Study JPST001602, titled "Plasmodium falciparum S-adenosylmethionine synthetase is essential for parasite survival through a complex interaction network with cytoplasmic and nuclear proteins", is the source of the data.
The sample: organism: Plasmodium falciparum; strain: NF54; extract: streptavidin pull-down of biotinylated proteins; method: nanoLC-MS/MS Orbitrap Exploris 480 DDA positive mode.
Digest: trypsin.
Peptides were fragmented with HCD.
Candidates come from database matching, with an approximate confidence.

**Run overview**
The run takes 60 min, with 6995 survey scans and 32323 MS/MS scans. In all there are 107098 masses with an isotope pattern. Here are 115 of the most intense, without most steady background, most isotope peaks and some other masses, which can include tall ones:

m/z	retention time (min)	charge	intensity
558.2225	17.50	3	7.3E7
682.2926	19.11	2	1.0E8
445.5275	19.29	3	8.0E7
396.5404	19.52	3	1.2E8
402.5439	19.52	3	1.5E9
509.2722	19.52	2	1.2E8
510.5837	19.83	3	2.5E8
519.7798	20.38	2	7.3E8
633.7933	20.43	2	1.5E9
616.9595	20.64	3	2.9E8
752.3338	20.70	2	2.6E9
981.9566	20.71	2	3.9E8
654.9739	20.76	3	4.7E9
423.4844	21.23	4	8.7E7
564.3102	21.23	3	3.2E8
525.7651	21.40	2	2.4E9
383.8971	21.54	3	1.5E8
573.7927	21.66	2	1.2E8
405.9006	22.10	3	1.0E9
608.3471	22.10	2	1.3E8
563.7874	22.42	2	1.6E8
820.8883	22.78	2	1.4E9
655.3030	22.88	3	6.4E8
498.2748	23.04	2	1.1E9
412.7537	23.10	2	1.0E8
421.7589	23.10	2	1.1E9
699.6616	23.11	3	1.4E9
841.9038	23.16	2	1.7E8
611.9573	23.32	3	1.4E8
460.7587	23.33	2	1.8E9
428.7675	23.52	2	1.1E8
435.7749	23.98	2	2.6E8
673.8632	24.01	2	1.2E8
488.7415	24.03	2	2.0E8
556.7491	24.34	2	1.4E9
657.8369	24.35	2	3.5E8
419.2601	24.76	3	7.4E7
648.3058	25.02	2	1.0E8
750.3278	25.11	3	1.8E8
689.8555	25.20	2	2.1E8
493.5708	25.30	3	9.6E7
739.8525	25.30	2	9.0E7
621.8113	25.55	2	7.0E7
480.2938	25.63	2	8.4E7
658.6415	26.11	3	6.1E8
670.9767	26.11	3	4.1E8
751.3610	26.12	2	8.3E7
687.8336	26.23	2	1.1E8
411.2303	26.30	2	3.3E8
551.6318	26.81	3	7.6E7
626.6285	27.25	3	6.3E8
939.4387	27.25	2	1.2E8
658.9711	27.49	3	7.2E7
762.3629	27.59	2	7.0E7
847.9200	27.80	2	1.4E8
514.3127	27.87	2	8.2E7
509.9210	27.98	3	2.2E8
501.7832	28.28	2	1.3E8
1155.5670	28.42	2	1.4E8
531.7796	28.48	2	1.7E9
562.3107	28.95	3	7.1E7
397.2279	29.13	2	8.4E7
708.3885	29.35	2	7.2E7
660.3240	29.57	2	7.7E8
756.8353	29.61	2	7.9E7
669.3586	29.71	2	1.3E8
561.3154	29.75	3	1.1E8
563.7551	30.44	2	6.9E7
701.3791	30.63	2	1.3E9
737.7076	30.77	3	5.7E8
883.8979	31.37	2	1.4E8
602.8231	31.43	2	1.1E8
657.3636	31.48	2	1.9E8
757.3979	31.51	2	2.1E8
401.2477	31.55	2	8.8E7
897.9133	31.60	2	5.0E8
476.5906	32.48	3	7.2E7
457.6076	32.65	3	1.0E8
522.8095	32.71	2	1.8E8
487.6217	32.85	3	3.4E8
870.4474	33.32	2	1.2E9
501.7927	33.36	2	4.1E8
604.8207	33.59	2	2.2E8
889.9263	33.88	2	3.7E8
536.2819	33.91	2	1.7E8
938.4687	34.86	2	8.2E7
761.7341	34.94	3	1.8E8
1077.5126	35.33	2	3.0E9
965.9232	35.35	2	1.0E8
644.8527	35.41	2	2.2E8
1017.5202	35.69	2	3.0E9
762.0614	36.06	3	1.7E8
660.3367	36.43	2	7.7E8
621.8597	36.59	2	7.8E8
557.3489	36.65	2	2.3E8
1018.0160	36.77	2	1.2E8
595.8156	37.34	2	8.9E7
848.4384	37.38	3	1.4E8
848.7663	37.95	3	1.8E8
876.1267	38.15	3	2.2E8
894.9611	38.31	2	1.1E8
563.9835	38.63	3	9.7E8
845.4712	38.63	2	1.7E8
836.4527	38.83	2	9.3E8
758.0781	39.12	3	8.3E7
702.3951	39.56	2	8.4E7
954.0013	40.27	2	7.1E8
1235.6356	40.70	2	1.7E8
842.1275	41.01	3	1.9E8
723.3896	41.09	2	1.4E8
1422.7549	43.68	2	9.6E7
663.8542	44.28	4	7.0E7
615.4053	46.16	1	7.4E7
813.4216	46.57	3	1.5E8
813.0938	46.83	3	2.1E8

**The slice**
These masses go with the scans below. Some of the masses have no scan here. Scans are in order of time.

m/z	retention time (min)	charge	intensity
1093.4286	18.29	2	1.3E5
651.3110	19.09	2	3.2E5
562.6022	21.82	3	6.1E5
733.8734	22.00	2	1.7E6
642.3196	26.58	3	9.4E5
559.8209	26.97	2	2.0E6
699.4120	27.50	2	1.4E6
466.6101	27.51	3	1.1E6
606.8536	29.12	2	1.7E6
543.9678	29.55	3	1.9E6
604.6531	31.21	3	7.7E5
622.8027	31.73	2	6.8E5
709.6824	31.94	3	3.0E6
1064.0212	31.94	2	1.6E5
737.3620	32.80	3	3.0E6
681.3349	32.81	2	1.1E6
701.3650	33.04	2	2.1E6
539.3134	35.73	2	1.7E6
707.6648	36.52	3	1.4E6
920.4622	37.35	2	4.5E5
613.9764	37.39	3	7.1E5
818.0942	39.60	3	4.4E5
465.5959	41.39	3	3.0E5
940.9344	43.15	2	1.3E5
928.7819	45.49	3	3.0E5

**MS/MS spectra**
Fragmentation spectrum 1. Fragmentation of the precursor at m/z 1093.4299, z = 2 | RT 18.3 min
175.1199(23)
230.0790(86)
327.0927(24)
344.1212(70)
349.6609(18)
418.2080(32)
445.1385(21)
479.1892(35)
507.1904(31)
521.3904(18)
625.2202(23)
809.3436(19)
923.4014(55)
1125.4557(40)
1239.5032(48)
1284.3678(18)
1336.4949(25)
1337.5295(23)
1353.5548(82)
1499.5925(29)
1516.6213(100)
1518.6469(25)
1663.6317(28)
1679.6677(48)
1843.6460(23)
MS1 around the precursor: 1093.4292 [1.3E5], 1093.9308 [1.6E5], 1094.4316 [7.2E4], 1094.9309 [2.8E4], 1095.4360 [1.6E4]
Interpreted peaks: 1516.6213 y12+, 230.0790 b2+, 1353.5548 y11+, 344.1212 b3+, 923.4014 y7+, 1679.6677 y13+, 1239.5032 y10+, 1125.4557 y9+, 479.1892 a4+, 418.2080 y3+, 507.1904 b4+, 1499.5925 y12-NH3+, 1336.4949 y11-NH3+, 327.0927 b3-NH3+, 175.1199 y1+, 809.3436 y6+
Candidate peptides:
  DNNYYYNNSDNNNYNER, 99%

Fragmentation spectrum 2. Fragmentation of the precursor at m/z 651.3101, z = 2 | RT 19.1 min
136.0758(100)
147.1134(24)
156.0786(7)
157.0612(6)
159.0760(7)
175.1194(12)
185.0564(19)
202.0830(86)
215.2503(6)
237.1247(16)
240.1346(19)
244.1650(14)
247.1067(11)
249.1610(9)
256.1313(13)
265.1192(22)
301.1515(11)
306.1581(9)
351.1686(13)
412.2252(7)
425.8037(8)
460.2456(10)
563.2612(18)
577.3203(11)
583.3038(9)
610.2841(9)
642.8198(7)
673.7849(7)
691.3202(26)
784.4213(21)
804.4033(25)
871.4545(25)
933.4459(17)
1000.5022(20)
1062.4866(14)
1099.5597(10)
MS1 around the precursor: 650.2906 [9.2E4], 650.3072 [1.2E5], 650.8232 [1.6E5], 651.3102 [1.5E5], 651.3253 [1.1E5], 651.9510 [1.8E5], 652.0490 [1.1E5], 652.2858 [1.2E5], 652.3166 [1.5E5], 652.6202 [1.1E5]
Interpreted peaks: 691.3202 y5+, 804.4033 y6+, 240.1346 b2+, 563.2612 y4+, 933.4459 y7+, 1062.4866 y8+, 351.1686 b3-H2O+, 175.1194 y1+, 306.1581 y2+
Candidate peptides:
  [Gln->pyro-Glu]-QKEELQEQMR, 90%

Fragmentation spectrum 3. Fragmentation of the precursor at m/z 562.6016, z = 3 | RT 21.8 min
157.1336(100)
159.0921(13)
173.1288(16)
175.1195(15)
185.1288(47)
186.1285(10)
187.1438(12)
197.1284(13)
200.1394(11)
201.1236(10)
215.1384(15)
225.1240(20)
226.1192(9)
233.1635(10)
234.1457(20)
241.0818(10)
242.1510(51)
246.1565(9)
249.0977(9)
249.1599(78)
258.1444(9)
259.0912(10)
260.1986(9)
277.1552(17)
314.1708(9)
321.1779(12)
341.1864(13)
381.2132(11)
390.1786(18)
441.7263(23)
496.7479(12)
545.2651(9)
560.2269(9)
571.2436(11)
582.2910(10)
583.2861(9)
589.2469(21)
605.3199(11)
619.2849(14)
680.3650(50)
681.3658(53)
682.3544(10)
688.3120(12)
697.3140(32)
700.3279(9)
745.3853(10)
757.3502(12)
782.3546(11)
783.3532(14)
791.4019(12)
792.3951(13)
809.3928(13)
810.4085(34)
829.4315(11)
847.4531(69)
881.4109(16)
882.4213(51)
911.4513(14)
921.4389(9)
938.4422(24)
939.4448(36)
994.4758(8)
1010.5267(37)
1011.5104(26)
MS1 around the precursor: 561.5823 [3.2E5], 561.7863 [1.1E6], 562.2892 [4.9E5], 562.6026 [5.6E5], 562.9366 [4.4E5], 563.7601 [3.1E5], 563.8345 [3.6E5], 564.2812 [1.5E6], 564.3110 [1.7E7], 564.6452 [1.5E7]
Interpreted peaks: 810.4085 y7+, 697.3140 y6+, 589.2469 b5+, 234.1457 y2+, 911.4513 y8+, 792.3951 y7-H2O+, 688.3120 b6+, 321.1779 y3+, 571.2436 b5-H2O+, 582.2910 y5+
Candidate peptides:
  TKDEDVSTLDNFSSK, 90%

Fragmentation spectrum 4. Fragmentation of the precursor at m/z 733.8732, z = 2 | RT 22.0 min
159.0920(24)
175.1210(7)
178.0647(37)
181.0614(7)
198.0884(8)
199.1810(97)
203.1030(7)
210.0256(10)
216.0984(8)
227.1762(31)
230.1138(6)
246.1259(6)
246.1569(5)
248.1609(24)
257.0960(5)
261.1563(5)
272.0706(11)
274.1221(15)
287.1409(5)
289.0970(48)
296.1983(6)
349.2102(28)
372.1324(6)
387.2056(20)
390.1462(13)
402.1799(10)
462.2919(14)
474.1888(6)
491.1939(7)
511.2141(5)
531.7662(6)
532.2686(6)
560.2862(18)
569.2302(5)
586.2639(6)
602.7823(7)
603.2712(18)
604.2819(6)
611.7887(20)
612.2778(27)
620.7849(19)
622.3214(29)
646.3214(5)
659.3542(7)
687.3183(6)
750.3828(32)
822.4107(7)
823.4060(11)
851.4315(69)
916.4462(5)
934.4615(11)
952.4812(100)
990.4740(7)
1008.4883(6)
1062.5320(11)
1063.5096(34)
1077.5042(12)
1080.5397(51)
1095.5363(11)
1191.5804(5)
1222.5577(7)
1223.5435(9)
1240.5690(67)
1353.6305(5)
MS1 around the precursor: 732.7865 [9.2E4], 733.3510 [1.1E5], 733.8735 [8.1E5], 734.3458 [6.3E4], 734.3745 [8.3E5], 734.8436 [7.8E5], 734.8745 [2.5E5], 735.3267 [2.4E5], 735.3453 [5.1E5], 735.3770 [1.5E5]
Interpreted peaks: 952.4812 y8+, 199.1810 a2+, 851.4315 y7+, 1240.5690 y10+, 1080.5397 y9+, 289.0970 internal-C[Carbamidomethyl]Q, 1063.5096 y9-NH3+, 750.3828 y6+, 227.1762 b2+, 622.3214 y5+, 349.2102 y3+, 612.2778 y10-NH3++, 248.1609 y2+, 611.7887 y10-H2O++, 387.2056 b3+, 620.7849 y10++, 274.1221 internal-LC[Carbamidomethyl], 462.2919 y4+, 390.1462 internal-C[Carbamidomethyl]QT, 1062.5320 y9-H2O+, 934.4615 y8-H2O+, 402.1799 internal-LC[Carbamidomethyl]Q, 1223.5435 y10-NH3+, 203.1030 internal-TT, 1222.5577 y10-H2O+, 491.1939 internal-C[Carbamidomethyl]QTT, 372.1324 internal-C[Carbamidomethyl]QT-H2O, 230.1138 internal-QT, 532.2686 y9-NH3++, 246.1259 internal-LC[Carbamidomethyl]-CO, 531.7662 y9-H2O++, 1353.6305 y11+
Candidate peptides:
  LLC[Carbamidomethyl]QTTQC[Carbamidomethyl]LTTK, 99%

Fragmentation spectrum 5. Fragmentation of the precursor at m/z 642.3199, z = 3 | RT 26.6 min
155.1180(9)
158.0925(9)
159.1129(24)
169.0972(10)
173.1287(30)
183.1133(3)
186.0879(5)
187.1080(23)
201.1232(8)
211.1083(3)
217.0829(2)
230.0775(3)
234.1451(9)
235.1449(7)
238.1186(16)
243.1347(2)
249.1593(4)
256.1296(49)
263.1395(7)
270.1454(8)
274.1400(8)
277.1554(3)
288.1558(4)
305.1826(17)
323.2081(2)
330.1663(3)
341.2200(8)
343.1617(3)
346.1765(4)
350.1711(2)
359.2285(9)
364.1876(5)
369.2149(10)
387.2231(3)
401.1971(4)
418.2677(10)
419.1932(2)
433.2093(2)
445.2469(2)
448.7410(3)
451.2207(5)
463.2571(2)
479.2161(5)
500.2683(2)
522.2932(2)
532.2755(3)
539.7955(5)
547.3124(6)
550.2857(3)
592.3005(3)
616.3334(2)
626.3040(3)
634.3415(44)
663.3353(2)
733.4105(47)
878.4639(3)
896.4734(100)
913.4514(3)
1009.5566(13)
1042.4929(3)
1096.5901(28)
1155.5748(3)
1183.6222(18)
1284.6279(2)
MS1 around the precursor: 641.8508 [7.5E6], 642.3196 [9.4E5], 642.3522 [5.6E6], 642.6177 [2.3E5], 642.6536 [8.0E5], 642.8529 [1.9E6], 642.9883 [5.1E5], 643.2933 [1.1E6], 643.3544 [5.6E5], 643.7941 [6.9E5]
Interpreted peaks: 158.0925 a2+, 186.0879 b2+, 913.4514 y8+, 1042.4929 y9+, 626.3040 y5+, 1155.5748 y10+, 1284.6279 y11+
Candidate peptides:
  NALDNLELETSVHNNNK, 90%
Likely co-fragmented peptide: VSSIYVSEIASK [z=2] - 187.1080 b2+, 234.1451 y2+, 274.1400 b3+, 305.1826 y3+, 387.2231 b4+, 418.2677 y4+, 547.3124 y5+, 550.2857 b5+, 634.3415 y6+, 733.4105 y7+, 896.4734 y8+, 1009.5566 y9+, 1096.5901 y10+, 1183.6222 y11+

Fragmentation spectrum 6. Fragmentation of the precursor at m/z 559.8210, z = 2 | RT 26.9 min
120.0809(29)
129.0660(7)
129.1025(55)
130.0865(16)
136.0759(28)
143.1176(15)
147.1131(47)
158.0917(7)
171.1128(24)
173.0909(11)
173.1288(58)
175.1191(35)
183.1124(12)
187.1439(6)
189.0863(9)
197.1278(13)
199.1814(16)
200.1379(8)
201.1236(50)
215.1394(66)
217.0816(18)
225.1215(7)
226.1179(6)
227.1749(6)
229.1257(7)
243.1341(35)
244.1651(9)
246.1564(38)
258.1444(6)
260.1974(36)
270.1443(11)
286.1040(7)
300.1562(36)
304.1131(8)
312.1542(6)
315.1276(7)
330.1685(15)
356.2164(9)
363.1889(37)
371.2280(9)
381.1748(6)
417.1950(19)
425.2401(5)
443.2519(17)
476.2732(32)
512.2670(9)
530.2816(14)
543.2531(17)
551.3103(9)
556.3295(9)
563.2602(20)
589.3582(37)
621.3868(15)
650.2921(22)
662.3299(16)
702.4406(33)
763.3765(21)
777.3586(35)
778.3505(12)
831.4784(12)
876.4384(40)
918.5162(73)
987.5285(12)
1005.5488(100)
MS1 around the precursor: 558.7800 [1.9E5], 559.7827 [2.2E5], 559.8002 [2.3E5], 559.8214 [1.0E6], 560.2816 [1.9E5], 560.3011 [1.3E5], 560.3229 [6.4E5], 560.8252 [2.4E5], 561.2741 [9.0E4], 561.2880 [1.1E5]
Interpreted peaks: 1005.5488 y9+, 918.5162 y8+, 215.1394 internal-EI-CO, 173.1288 a2+, 129.1025 y1-H2O+, 201.1236 b2+, 147.1131 y1+, 363.1889 y3+, 589.3582 y5+, 243.1341 internal-EI, 702.4406 y6+, 476.2732 y4+, 417.1950 b4+, 217.0816 internal-SE, 443.2519 internal-SEIL, 130.0865 y1-NH3+, 199.1814 internal-IL-CO, 330.1685 internal-SEI, 530.2816 b5+, 987.5285 y9-H2O+, 831.4784 y7+, 183.1124 b2-H2O+, 270.1443 b3-H2O+, 551.3103 parent-NH3++, 512.2670 b5-H2O+, 356.2164 internal-EIL, 189.0863 internal-SE-CO, 304.1131 internal-SSE, 286.1040 internal-SSE-H2O, 312.1542 internal-SEI-H2O, 258.1444 y2-H2O+, 227.1749 internal-IL
Candidate peptides:
  ISSEILLSEK, 99%

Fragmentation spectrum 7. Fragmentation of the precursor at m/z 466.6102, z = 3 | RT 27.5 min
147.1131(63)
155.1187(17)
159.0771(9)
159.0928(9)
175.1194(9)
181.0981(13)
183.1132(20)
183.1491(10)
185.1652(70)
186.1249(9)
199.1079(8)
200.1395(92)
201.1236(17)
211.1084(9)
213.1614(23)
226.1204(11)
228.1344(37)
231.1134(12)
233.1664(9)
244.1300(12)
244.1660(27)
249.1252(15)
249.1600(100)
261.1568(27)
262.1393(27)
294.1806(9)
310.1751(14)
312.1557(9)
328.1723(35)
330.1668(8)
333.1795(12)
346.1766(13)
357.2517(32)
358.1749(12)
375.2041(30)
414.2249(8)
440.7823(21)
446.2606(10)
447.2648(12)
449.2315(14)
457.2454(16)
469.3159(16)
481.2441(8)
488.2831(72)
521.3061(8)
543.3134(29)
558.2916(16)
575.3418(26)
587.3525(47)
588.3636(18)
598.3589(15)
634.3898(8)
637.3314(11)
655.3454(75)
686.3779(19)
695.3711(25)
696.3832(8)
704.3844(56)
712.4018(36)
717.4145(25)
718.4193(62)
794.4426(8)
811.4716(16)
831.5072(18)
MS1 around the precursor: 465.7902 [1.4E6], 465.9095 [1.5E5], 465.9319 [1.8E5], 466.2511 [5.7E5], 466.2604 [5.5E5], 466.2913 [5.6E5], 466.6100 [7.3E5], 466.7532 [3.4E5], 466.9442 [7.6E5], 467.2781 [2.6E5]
Interpreted peaks: 488.2831 y4+, 147.1131 y1+, 587.3525 y5+, 712.4018 b6+, 375.2041 y3+, 261.1568 y2+, 695.3711 b6-NH3+, 469.3159 b4+, 811.4716 b7+, 598.3589 b5+, 447.2648 b8-NH3++, 358.1749 y3-NH3+, 244.1300 y2-NH3+, 294.1806 y5++, 794.4426 b7-NH3+
Candidate peptides:
  KLNLENVVLNNK, 99%

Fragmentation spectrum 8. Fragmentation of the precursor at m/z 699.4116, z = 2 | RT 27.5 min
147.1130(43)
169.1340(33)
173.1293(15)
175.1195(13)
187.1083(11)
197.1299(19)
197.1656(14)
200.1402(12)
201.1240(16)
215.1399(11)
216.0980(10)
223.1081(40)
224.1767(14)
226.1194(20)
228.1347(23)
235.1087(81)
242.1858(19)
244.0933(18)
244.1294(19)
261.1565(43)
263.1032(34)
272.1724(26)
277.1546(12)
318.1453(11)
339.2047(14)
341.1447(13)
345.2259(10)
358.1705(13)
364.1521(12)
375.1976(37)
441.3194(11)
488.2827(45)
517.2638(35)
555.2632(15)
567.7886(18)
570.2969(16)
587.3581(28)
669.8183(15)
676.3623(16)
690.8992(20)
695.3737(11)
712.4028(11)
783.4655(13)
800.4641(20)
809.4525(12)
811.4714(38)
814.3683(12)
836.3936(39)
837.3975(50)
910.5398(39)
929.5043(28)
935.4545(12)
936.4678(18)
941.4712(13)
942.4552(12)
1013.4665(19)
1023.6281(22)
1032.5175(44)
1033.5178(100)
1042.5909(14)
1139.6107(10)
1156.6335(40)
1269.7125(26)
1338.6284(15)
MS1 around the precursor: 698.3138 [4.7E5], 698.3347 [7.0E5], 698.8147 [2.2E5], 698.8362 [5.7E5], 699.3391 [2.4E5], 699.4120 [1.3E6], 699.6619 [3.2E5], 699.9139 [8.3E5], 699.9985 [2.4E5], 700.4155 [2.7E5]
Same neutral mass as scan 7, in a different charge state and at about the same time. Recurring here: scan 7's b6+, b7+, y1+, y2+, y3+, y4+ and y5+.
Interpreted peaks: 488.2827 y4+, 147.1130 y1+, 261.1565 y2+, 1156.6335 y10+, 910.5398 b8+, 811.4714 b7+, 375.1976 y3+, 929.5043 y8+, 587.3581 y5+, 1269.7125 y11+, 1023.6281 b9+, 800.4641 y7+, 690.8992 parent-NH3++, 242.1858 b2+, 244.1294 y2-NH3+, 570.2969 y10-NH3++, 224.1767 b2-H2O+, 1042.5909 y9+, 339.2047 b3-NH3+, 358.1705 y3-NH3+, 695.3737 b6-NH3+, 712.4028 b6+, 1139.6107 y10-NH3+
Candidate peptides:
  KLNLENVVLNNK, 99%

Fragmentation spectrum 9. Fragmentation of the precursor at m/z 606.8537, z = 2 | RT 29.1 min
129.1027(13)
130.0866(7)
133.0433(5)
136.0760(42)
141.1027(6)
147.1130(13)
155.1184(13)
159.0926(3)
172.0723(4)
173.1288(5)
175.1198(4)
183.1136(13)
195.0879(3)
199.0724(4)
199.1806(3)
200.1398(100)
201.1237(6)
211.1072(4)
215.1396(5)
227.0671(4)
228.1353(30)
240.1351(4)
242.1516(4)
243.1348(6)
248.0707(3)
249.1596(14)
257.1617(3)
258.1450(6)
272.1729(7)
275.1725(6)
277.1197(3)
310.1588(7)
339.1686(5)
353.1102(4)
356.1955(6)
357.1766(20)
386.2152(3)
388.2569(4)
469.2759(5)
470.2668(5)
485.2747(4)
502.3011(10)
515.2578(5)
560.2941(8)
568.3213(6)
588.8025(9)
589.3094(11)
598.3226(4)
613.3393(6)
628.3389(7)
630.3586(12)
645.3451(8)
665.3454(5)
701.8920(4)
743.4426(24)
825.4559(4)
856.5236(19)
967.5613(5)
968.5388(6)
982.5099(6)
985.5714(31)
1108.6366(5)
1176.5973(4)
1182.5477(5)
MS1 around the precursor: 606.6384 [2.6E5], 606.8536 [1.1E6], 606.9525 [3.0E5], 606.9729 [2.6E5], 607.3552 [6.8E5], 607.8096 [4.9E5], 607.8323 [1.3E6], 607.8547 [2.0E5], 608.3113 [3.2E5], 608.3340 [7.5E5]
Interpreted peaks: 200.1398 a2+, 985.5714 y8+, 228.1353 b2+, 743.4426 y6+, 357.1766 b3+, 856.5236 y7+, 147.1130 y1+, 129.1027 y1-H2O+, 630.3586 y5+, 502.3011 y4+, 130.0866 y1-NH3+, 613.3393 y5-NH3+, 968.5388 y8-NH3+, 258.1450 y2-NH3+, 243.1348 internal-IE, 356.1955 internal-IQN, 275.1725 y2+, 469.2759 internal-IIQN, 967.5613 y8-H2O+, 215.1396 internal-IE-CO, 470.2668 b4+, 339.1686 b3-H2O+, 242.1516 internal-IQ, 485.2747 y4-NH3+, 388.2569 y3+, 825.4559 b7+, 211.1072 b2-NH3+, 257.1617 y2-H2O+
Candidate peptides:
  NIEIIQNLQK, 99%

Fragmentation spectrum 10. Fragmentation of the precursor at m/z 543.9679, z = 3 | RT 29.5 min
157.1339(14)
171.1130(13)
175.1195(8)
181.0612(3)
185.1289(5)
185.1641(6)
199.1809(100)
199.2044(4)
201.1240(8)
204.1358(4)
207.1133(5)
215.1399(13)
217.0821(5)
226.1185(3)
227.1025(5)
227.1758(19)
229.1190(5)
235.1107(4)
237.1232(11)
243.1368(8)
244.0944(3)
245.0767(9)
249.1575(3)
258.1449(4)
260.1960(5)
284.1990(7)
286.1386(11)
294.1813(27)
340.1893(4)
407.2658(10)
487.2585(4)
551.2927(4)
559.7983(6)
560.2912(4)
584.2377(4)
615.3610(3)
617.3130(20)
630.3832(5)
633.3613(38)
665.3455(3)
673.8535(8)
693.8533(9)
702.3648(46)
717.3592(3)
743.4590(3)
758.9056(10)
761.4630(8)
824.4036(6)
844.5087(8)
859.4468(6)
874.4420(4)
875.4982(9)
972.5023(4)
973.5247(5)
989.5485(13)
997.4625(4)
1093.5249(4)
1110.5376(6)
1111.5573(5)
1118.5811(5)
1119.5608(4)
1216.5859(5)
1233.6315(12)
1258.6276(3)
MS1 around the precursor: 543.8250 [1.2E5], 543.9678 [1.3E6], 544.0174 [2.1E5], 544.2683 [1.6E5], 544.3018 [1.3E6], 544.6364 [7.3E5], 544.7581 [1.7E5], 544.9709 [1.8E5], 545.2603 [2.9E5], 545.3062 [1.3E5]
Interpreted peaks: 199.1809 a2+, 702.3648 y12++, 633.3613 y5+, 294.1813 y2+, 617.3130 y10++, 227.1758 b2+, 989.5485 y8+, 171.1130 internal-IG, 215.1399 internal-EL-CO, 1233.6315 y10+, 286.1386 internal-GID, 758.9056 y13++, 407.2658 y3+, 875.4982 y7+, 693.8533 y12-NH3++, 245.0767 internal-DE, 201.1240 internal-ID-CO, 673.8535 y11++, 761.4630 y6+, 243.1368 internal-EL, 284.1990 b3+, 559.7983 y9++, 217.0821 internal-DE-CO, 1118.5811 y9+, 1216.5859 y10-NH3+, 227.1025 internal-PE, 229.1190 internal-ID, 487.2585 internal-PELF, 551.2927 y9-NH3++, 972.5023 y8-NH3+, 340.1893 internal-PEL, 204.1358 y3++, 743.4590 y6-H2O+, 244.0944 internal-EN, 615.3610 y5-H2O+, 665.3455 y11-NH3++
Candidate peptides:
  IIGIDENNKPELFK, 99%

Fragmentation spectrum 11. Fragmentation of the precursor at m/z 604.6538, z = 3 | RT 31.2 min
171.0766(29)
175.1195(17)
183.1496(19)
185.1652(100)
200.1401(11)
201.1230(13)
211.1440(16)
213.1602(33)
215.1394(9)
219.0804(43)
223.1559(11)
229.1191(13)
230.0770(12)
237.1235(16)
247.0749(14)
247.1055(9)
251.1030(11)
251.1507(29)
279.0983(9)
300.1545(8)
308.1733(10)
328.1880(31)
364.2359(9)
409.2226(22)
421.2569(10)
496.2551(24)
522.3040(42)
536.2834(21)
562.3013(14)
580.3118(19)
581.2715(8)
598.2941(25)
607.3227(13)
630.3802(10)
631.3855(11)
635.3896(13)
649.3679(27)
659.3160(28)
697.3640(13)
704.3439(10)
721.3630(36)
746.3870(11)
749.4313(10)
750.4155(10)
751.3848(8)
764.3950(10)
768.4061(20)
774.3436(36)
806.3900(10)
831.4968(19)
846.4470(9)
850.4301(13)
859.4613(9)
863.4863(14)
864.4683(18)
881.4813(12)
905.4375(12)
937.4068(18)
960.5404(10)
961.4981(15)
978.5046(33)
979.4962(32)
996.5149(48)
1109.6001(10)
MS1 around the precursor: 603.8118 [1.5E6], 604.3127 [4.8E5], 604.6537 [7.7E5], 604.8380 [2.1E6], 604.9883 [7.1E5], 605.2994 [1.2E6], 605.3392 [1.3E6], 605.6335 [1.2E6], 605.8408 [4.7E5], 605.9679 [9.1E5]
Interpreted peaks: 522.3040 y4+, 721.3630 b6+, 978.5046 y8+, 251.1507 b2+, 409.2226 y3+, 175.1195 y1+, 863.4863 y7+, 607.3227 b5+, 635.3896 y5+, 223.1559 a2+, 704.3439 b6-NH3+, 749.4313 y6+, 364.2359 b3+, 846.4470 y7-NH3+
Candidate peptides:
  HLLENNIDNNIIFSR, 99%
Likely co-fragmented peptide: VLDLAVHITNN [z=2] - 213.1602 b2+, 247.1055 y2+, 328.1880 b3+, 598.2941 y5+, 697.3640 y6+, 768.4061 y7+, 881.4813 y8+, 996.5149 y9+, 1109.6001 y10+

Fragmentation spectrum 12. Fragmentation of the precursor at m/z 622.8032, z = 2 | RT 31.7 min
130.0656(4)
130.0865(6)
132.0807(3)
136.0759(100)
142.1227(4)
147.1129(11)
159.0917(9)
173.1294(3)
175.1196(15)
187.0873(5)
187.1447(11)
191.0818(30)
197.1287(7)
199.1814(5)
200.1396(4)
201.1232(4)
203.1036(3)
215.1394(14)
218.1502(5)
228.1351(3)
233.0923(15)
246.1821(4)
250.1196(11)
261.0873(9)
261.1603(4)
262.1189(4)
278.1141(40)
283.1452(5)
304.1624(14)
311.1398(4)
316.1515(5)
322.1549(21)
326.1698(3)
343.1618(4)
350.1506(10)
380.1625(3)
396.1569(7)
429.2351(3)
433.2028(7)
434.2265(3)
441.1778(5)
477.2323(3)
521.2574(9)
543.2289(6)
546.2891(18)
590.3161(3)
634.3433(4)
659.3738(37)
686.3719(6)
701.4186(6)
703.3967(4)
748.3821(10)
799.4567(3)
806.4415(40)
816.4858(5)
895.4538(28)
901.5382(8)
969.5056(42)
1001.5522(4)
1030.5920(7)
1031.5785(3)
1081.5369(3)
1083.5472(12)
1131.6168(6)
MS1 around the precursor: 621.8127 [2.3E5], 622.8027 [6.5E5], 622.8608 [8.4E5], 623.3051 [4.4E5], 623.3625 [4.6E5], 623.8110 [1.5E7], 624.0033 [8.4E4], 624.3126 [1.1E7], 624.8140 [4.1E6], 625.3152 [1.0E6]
Interpreted peaks: 136.0759 Y immonium, 895.4538 y8+, 322.1549 a2+, 147.1129 y1+, 350.1506 b2+, 748.3821 y7+, 521.2574 y5+, 159.0917 W immonium, 130.0865 y1-NH3+, 218.1502 y2+, 200.1396 y2-H2O+, 634.3433 y6+, 201.1232 y2-NH3+, 1081.5369 y9+, 434.2265 y4+
Candidate peptides:
  YWFNISSEAK, 99%

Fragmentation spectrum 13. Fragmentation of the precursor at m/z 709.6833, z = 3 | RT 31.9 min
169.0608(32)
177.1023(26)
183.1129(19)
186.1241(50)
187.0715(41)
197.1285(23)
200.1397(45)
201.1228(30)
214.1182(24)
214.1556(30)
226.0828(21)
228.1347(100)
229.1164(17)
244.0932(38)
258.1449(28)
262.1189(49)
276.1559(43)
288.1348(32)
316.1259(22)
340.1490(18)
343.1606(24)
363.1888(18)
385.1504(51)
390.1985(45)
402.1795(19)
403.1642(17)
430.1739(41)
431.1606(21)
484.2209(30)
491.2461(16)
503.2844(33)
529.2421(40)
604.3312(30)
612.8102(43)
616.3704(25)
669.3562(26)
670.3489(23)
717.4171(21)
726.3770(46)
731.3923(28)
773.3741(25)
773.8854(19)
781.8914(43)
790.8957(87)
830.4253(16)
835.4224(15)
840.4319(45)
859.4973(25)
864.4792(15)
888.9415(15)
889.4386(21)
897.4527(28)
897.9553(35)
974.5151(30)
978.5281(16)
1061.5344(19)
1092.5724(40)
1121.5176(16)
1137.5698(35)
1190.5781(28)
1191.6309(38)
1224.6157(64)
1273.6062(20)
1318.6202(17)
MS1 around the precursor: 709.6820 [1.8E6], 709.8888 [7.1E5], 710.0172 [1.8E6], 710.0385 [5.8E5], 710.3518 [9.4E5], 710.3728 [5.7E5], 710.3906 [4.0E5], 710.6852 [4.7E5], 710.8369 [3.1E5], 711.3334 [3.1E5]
Interpreted peaks: 790.8957 y13++, 1224.6157 y10+, 186.1241 internal-NV-CO, 262.1189 internal-FN, 726.3770 y12++, 390.1985 y3+, 840.4319 y14++, 612.8102 y10++, 276.1559 y2+, 781.8914 y13-H2O++, 187.0715 b2+, 430.1739 b4-H2O+, 529.2421 b5-H2O+, 244.0932 internal-EN, 897.9553 y15++ iso1, 1137.5698 y9+, 503.2844 y4+, 169.0608 b2-H2O+, 974.5151 y8+, 201.1228 internal-LS, 731.3923 y6+, 897.4527 y15++, 258.1449 y2-H2O+, 669.3562 y11++, 616.3704 y5+, 859.4973 y7+, 343.1606 internal-NVE, 214.1182 internal-NV, 316.1259 b3-H2O+, 889.4386 y15-NH3++ iso1, 226.0828 internal-EN-H2O, 431.1606 b4-NH3+, 183.1129 internal-LS-H2O, 888.9415 y15-NH3++
Candidate peptides:
  EGFNVENLSYDKDILNEK, 99%
Likely co-fragmented peptide: INVNNFILQSEK [z=2] - 228.1347 b2+, 363.1888 y3+, 491.2461 y4+, 604.3312 y5+, 717.4171 y6+, 864.4792 y7+, 978.5281 y8+, 1092.5724 y9+

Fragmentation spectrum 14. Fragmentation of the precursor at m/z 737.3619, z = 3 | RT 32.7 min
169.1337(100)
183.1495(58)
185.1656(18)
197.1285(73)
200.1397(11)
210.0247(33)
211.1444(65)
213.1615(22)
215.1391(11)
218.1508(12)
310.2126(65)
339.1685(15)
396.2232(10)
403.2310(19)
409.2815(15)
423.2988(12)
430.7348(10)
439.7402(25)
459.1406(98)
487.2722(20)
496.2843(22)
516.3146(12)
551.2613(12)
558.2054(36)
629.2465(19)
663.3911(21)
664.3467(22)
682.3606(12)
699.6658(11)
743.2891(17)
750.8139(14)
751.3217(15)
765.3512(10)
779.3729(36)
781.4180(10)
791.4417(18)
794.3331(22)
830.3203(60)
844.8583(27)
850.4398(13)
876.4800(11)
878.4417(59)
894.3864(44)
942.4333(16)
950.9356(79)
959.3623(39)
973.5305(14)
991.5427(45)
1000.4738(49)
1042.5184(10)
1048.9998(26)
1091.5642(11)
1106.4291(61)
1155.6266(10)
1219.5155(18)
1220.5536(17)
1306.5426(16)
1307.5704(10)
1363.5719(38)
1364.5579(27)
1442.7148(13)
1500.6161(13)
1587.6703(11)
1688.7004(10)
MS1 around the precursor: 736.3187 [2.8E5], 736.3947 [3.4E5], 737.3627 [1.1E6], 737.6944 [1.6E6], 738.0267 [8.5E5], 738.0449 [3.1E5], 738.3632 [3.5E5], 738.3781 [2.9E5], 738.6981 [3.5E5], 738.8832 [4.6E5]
Interpreted peaks: nothing assigned
Candidate peptides: no peptide assigned

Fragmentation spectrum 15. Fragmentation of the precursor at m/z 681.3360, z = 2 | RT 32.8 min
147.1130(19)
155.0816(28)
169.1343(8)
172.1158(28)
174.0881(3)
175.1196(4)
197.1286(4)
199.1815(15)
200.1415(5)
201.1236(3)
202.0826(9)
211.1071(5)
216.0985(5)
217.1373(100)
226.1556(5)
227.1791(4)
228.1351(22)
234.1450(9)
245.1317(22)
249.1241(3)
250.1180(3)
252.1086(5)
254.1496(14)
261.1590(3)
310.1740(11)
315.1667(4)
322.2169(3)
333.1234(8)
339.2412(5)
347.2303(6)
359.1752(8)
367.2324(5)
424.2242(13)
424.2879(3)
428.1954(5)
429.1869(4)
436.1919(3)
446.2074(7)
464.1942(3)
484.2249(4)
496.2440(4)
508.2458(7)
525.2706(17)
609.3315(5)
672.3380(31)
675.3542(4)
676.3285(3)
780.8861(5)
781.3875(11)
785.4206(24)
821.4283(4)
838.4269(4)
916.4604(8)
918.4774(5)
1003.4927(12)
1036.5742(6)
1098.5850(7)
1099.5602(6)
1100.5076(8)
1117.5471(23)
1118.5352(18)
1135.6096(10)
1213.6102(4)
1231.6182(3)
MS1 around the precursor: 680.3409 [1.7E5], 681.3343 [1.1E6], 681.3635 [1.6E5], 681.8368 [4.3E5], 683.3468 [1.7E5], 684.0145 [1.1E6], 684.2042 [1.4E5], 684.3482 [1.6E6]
Interpreted peaks: 217.1373 a2+, 672.3380 y5+, 785.4206 y6+, 245.1317 b2+, 228.1351 internal-LN, 147.1130 y1+, 525.2706 y4+, 424.2242 y3+, 1003.4927 y8+, 310.1740 y2+, 202.0826 internal-NS, 333.1234 internal-NSM, 916.4604 y7+, 1100.5076 y9-NH3+, 359.1752 b3+, 446.2074 b4+, 508.2458 y4-NH3+, 216.0985 internal-TN, 200.1415 internal-LN-CO, 428.1954 b4-H2O+, 315.1667 internal-LNS, 174.0881 internal-NS-CO, 249.1241 internal-FT, 261.1590 internal-IF
Candidate peptides:
  MLNSMIFTNYK, 99%

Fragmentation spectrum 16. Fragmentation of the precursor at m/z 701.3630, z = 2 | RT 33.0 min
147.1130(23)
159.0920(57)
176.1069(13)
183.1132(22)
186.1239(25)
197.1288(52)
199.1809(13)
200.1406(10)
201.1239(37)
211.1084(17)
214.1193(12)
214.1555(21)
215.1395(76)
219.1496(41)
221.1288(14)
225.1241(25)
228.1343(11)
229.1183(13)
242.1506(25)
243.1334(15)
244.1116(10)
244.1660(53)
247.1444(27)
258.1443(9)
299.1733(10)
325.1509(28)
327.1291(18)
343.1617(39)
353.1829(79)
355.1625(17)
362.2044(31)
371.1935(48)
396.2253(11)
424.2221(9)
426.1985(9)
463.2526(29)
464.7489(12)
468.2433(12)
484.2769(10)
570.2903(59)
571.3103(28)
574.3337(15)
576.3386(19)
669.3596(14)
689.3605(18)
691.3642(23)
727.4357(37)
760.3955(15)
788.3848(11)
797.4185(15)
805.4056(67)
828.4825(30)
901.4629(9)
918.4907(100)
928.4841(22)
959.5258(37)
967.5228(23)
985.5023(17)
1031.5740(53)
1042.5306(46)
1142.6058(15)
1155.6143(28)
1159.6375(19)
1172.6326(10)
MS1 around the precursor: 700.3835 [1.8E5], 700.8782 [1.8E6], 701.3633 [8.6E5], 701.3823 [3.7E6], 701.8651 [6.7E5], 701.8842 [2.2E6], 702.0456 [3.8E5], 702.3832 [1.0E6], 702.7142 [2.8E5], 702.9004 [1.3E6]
Interpreted peaks: 570.2903 y5+, 159.0920 W immonium, 244.1660 y2+, 967.5228 y9+, 147.1130 y1+, 797.4185 y7+, 669.3596 y6+, 221.1288 a2+
Candidate peptides:
  FTWGIQVPNDPK, 99%
Likely co-fragmented peptide: FVLGGPAADAGLTGR [z=2] - 247.1444 b2+, 574.3337 y6+, 689.3605 y7+, 760.3955 y8+, 928.4841 y10+, 985.5023 y11+, 1042.5306 y12+, 1155.6143 y13+

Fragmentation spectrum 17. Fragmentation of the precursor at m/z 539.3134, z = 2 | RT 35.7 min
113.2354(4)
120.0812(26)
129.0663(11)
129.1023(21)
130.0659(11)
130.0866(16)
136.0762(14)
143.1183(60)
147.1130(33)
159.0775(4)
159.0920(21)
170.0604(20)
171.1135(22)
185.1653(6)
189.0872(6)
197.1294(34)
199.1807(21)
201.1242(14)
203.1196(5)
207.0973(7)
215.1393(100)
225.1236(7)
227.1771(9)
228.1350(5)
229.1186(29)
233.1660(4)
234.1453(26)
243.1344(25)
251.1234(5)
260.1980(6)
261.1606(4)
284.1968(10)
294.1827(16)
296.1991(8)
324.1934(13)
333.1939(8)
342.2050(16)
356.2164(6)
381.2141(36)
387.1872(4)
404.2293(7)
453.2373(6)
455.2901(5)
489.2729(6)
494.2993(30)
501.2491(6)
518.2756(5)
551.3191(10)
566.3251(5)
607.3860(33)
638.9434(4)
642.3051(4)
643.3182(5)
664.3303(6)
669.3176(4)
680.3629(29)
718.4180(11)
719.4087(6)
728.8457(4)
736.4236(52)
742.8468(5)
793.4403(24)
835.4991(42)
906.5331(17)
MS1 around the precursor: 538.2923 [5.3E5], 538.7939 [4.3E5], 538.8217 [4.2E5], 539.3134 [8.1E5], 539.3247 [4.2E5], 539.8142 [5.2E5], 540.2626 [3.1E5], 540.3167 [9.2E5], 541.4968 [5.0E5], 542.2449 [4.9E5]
Interpreted peaks: 215.1393 a2+, 736.4236 y6+, 835.4991 y7+, 381.2141 y3+, 147.1130 y1+, 607.3860 y5+, 494.2993 y4+, 229.1186 internal-VE, 234.1453 y2+, 120.0812 F immonium, 243.1344 b2+, 129.1023 y1-H2O+, 199.1807 internal-IL-CO, 342.2050 b3+, 130.0866 y1-NH3+, 201.1242 internal-VE-CO, 324.1934 b3-H2O+, 718.4180 y6-H2O+, 227.1771 internal-IL, 225.1236 b2-H2O+, 453.2373 b4-H2O+, 356.2164 internal-EIL, 455.2901 internal-IVEI, 566.3251 b5-H2O+, 261.1606 internal-LF, 233.1660 internal-LF-CO
Candidate peptides:
  EIVEILFSK, 99%

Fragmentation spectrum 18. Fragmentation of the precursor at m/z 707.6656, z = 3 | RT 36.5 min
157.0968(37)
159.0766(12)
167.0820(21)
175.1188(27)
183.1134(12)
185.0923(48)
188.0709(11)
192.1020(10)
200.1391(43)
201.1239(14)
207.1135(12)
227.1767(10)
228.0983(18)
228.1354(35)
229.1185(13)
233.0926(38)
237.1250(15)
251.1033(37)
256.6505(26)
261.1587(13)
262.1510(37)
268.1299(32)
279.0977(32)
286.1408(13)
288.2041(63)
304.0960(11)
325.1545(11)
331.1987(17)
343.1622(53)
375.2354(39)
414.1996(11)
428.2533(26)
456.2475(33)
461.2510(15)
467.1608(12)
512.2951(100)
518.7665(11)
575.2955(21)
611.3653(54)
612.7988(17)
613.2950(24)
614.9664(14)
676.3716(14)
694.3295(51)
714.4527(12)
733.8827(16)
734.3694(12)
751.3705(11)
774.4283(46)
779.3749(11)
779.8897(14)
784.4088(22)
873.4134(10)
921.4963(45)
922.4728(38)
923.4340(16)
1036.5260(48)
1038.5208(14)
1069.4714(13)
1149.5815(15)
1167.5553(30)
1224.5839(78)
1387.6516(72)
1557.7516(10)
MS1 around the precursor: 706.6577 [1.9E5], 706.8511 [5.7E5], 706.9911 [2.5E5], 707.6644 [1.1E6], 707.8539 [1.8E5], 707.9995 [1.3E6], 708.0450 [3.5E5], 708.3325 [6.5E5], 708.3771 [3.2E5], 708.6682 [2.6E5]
Interpreted peaks: 512.2951 y4+, 1224.5839 y10+, 1387.6516 y11+, 611.3653 y5+, 343.1622 internal-PSTG, 694.3295 y11++, 185.0923 internal-PS, 1036.5260 y8+, 774.4283 y6+, 921.4963 y7+, 375.2354 y3+, 251.1033 a2+, 157.0968 internal-PS-CO, 262.1510 y2+, 456.2475 internal-PSTGI, 279.0977 b2+, 268.1299 internal-PST-H2O, 1167.5553 y9+, 175.1188 y1+, 256.6505 y4++, 613.2950 y10++ iso1, 167.0820 internal-PS-H2O, 612.7988 y10++, 461.2510 y7++, 201.1239 internal-LS, 614.9664 y16+++, 286.1408 internal-PST, 183.1134 internal-LS-H2O, 467.1608 internal-YGMD, 159.0766 internal-TG, 304.0960 internal-GMD, 779.3749 y13++, 518.7665 y8++, 1557.7516 y13+, 873.4134 y15++
Candidate peptides:
  YDPSTGIYGMDFYVHLSR, 99%

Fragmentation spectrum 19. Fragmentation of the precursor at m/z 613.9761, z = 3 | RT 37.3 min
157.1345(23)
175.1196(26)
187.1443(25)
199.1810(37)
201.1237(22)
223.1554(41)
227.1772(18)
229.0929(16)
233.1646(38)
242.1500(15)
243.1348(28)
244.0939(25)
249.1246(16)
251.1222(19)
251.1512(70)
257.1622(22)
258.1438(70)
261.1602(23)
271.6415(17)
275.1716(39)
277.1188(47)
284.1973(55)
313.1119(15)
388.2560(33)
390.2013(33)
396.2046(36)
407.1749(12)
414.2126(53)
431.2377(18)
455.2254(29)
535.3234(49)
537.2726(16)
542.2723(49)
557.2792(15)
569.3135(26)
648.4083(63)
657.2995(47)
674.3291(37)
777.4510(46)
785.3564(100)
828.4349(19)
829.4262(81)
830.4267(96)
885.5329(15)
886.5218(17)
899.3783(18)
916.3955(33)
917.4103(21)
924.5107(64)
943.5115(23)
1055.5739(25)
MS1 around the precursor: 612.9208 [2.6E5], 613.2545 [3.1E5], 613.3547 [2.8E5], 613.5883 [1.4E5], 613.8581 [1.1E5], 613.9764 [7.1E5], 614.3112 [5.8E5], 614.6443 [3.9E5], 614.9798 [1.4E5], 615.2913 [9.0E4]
Interpreted peaks: 785.3564 b6+, 258.1438 y2-NH3+, 251.1512 b2+, 924.5107 y7+, 648.4083 y5+, 414.2126 b3+, 542.2723 b4+, 535.3234 y4+, 657.2995 b5+, 277.1188 internal-FE, 777.4510 y6+, 223.1554 a2+, 275.1716 y2+, 233.1646 internal-LF-CO, 396.2046 b3-H2O+, 916.3955 b7+, 388.2560 y3+, 390.2013 internal-FEL, 243.1348 internal-EL, 244.0939 internal-QD, 261.1602 internal-LF, 257.1622 y2-H2O+, 899.3783 b7-NH3+, 271.6415 b4++, 537.2726 internal-FELF, 249.1246 internal-FE-CO, 242.1500 internal-IQ, 407.1749 internal-QMF
Candidate peptides:
  HIYQDQMFELFIQK, 99%

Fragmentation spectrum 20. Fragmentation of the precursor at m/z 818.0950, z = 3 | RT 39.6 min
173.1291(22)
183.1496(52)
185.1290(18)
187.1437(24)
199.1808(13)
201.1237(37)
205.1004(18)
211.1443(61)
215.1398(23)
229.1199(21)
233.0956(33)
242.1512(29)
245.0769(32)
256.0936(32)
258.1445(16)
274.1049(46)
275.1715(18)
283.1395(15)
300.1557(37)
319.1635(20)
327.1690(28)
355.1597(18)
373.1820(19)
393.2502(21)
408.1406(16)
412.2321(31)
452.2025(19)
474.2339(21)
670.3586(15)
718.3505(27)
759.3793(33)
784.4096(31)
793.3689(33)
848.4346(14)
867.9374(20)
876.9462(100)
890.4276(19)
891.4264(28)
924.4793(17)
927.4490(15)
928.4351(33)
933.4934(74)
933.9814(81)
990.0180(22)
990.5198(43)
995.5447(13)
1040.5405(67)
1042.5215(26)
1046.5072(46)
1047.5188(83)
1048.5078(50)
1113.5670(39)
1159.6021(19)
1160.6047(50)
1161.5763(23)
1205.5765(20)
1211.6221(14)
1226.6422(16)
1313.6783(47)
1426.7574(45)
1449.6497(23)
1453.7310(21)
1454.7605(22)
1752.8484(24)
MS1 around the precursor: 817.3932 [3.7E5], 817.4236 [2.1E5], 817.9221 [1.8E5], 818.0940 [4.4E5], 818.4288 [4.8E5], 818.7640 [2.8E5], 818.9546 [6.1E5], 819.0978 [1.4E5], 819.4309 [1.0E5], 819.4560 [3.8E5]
Interpreted peaks: 876.9462 y15++, 933.4934 y16++, 1040.5405 y18++, 274.1049 b3+, 990.5198 y17++ iso1, 300.1557 internal-IGE, 256.0936 b3-H2O+, 412.2321 y3+, 718.3505 y12-H2O++, 1752.8484 y15+, 990.0180 y17++, 1453.7310 y12+, 867.9374 y15-H2O++, 355.1597 b4-H2O+, 275.1715 y2+, 924.4793 y16-H2O++, 1226.6422 parent++, 258.1445 y2-NH3+, 848.4346 y14++, 995.5447 y8+
Candidate peptides:
  GDTVTLIGEIDEDVDKNILHQK, 90%

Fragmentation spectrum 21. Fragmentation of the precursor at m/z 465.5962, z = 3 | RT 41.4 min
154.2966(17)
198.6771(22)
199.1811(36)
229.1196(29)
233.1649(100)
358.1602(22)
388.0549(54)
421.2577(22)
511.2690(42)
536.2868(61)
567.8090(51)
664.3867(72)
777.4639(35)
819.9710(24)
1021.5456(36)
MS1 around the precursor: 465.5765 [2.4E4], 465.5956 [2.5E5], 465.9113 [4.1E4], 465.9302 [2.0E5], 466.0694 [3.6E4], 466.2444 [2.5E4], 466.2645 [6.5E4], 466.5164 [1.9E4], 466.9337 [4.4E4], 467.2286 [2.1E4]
Interpreted peaks: 233.1649 a2+, 664.3867 y5+, 536.2868 y4+, 567.8090 y9++, 511.2690 y8++, 1021.5456 y8+, 777.4639 y6+, 229.1196 internal-LD, 358.1602 internal-LDE, 421.2577 y3+
Candidate peptides:
  FLLDEIKDVFR, 99%

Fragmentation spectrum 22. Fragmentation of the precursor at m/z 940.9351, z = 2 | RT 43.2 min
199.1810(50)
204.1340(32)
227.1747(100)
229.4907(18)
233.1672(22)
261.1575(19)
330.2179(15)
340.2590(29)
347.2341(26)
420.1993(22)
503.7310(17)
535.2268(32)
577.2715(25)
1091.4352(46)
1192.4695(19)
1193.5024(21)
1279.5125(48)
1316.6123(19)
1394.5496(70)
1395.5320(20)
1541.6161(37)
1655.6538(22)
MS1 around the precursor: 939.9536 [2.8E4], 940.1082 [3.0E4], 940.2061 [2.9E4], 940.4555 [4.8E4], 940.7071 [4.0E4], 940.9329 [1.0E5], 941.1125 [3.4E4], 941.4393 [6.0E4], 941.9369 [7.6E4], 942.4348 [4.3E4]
Interpreted peaks: 227.1747 b2+, 1394.5496 y11+, 199.1810 a2+, 1279.5125 y10+, 1091.4352 y8+, 1541.6161 y12+, 535.2268 y4+, 340.2590 b3+, 420.1993 y3+, 261.1575 internal-LF, 1192.4695 y9+
Candidate peptides:
  LLLFDSTYMFDDMNR, 99%

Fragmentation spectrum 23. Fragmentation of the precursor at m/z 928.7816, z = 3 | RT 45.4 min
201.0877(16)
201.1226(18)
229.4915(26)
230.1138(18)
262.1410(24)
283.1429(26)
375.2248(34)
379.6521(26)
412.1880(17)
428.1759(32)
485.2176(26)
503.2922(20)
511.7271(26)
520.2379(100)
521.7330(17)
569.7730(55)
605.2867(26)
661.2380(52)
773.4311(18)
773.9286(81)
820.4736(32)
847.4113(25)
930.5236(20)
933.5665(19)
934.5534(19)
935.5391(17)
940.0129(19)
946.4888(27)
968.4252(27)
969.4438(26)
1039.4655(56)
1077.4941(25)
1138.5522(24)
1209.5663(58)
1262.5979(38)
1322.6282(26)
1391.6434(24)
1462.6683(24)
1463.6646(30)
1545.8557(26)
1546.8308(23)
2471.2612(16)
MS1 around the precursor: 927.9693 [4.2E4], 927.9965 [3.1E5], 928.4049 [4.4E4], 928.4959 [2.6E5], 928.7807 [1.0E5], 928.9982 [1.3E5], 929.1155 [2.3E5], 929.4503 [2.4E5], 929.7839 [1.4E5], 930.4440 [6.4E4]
Interpreted peaks: 520.2379 b9++, 1209.5663 b11+, 1039.4655 b9+, 569.7730 b10++, 661.2380 b5+, 1262.5979 y11+, 375.2248 y3+, 428.1759 b7++, 1463.6646 y13+ iso1, 968.4252 b8+, 946.4888 y8+, 605.2867 b11++, 511.7271 b9-NH3++, 379.6521 b6++, 847.4113 y7+, 1077.4941 y9+, 1391.6434 y12+, 1138.5522 b10+, 262.1410 y2+, 1462.6683 y13+, 201.0877 internal-AE
Candidate peptides:
  HMYDNPPIAVAIAEGQMVEDEVLDK, 99%

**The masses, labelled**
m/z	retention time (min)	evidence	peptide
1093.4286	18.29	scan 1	DNNYYYNNSDNNNYNER
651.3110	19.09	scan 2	[Gln->pyro-Glu]-QKEELQEQMR
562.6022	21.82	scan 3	TKDEDVSTLDNFSSK
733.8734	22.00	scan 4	LLC[Carbamidomethyl]QTTQC[Carbamidomethyl]LTTK
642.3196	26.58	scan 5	NALDNLELETSVHNNNK
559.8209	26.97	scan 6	ISSEILLSEK
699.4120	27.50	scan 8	KLNLENVVLNNK
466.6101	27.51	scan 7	KLNLENVVLNNK
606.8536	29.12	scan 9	NIEIIQNLQK
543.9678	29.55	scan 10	IIGIDENNKPELFK
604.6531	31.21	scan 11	HLLENNIDNNIIFSR
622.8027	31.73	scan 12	YWFNISSEAK
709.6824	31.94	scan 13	EGFNVENLSYDKDILNEK
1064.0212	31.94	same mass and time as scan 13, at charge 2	EGFNVENLSYDKDILNEK
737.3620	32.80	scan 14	unknown
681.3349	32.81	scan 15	MLNSMIFTNYK
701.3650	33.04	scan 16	FTWGIQVPNDPK
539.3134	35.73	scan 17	EIVEILFSK
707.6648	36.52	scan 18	YDPSTGIYGMDFYVHLSR
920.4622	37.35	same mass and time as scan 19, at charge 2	HIYQDQMFELFIQK
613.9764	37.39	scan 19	HIYQDQMFELFIQK
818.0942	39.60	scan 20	GDTVTLIGEIDEDVDKNILHQK
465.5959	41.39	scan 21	FLLDEIKDVFR
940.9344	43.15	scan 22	LLLFDSTYMFDDMNR
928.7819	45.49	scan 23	HMYDNPPIAVAIAEGQMVEDEVLDK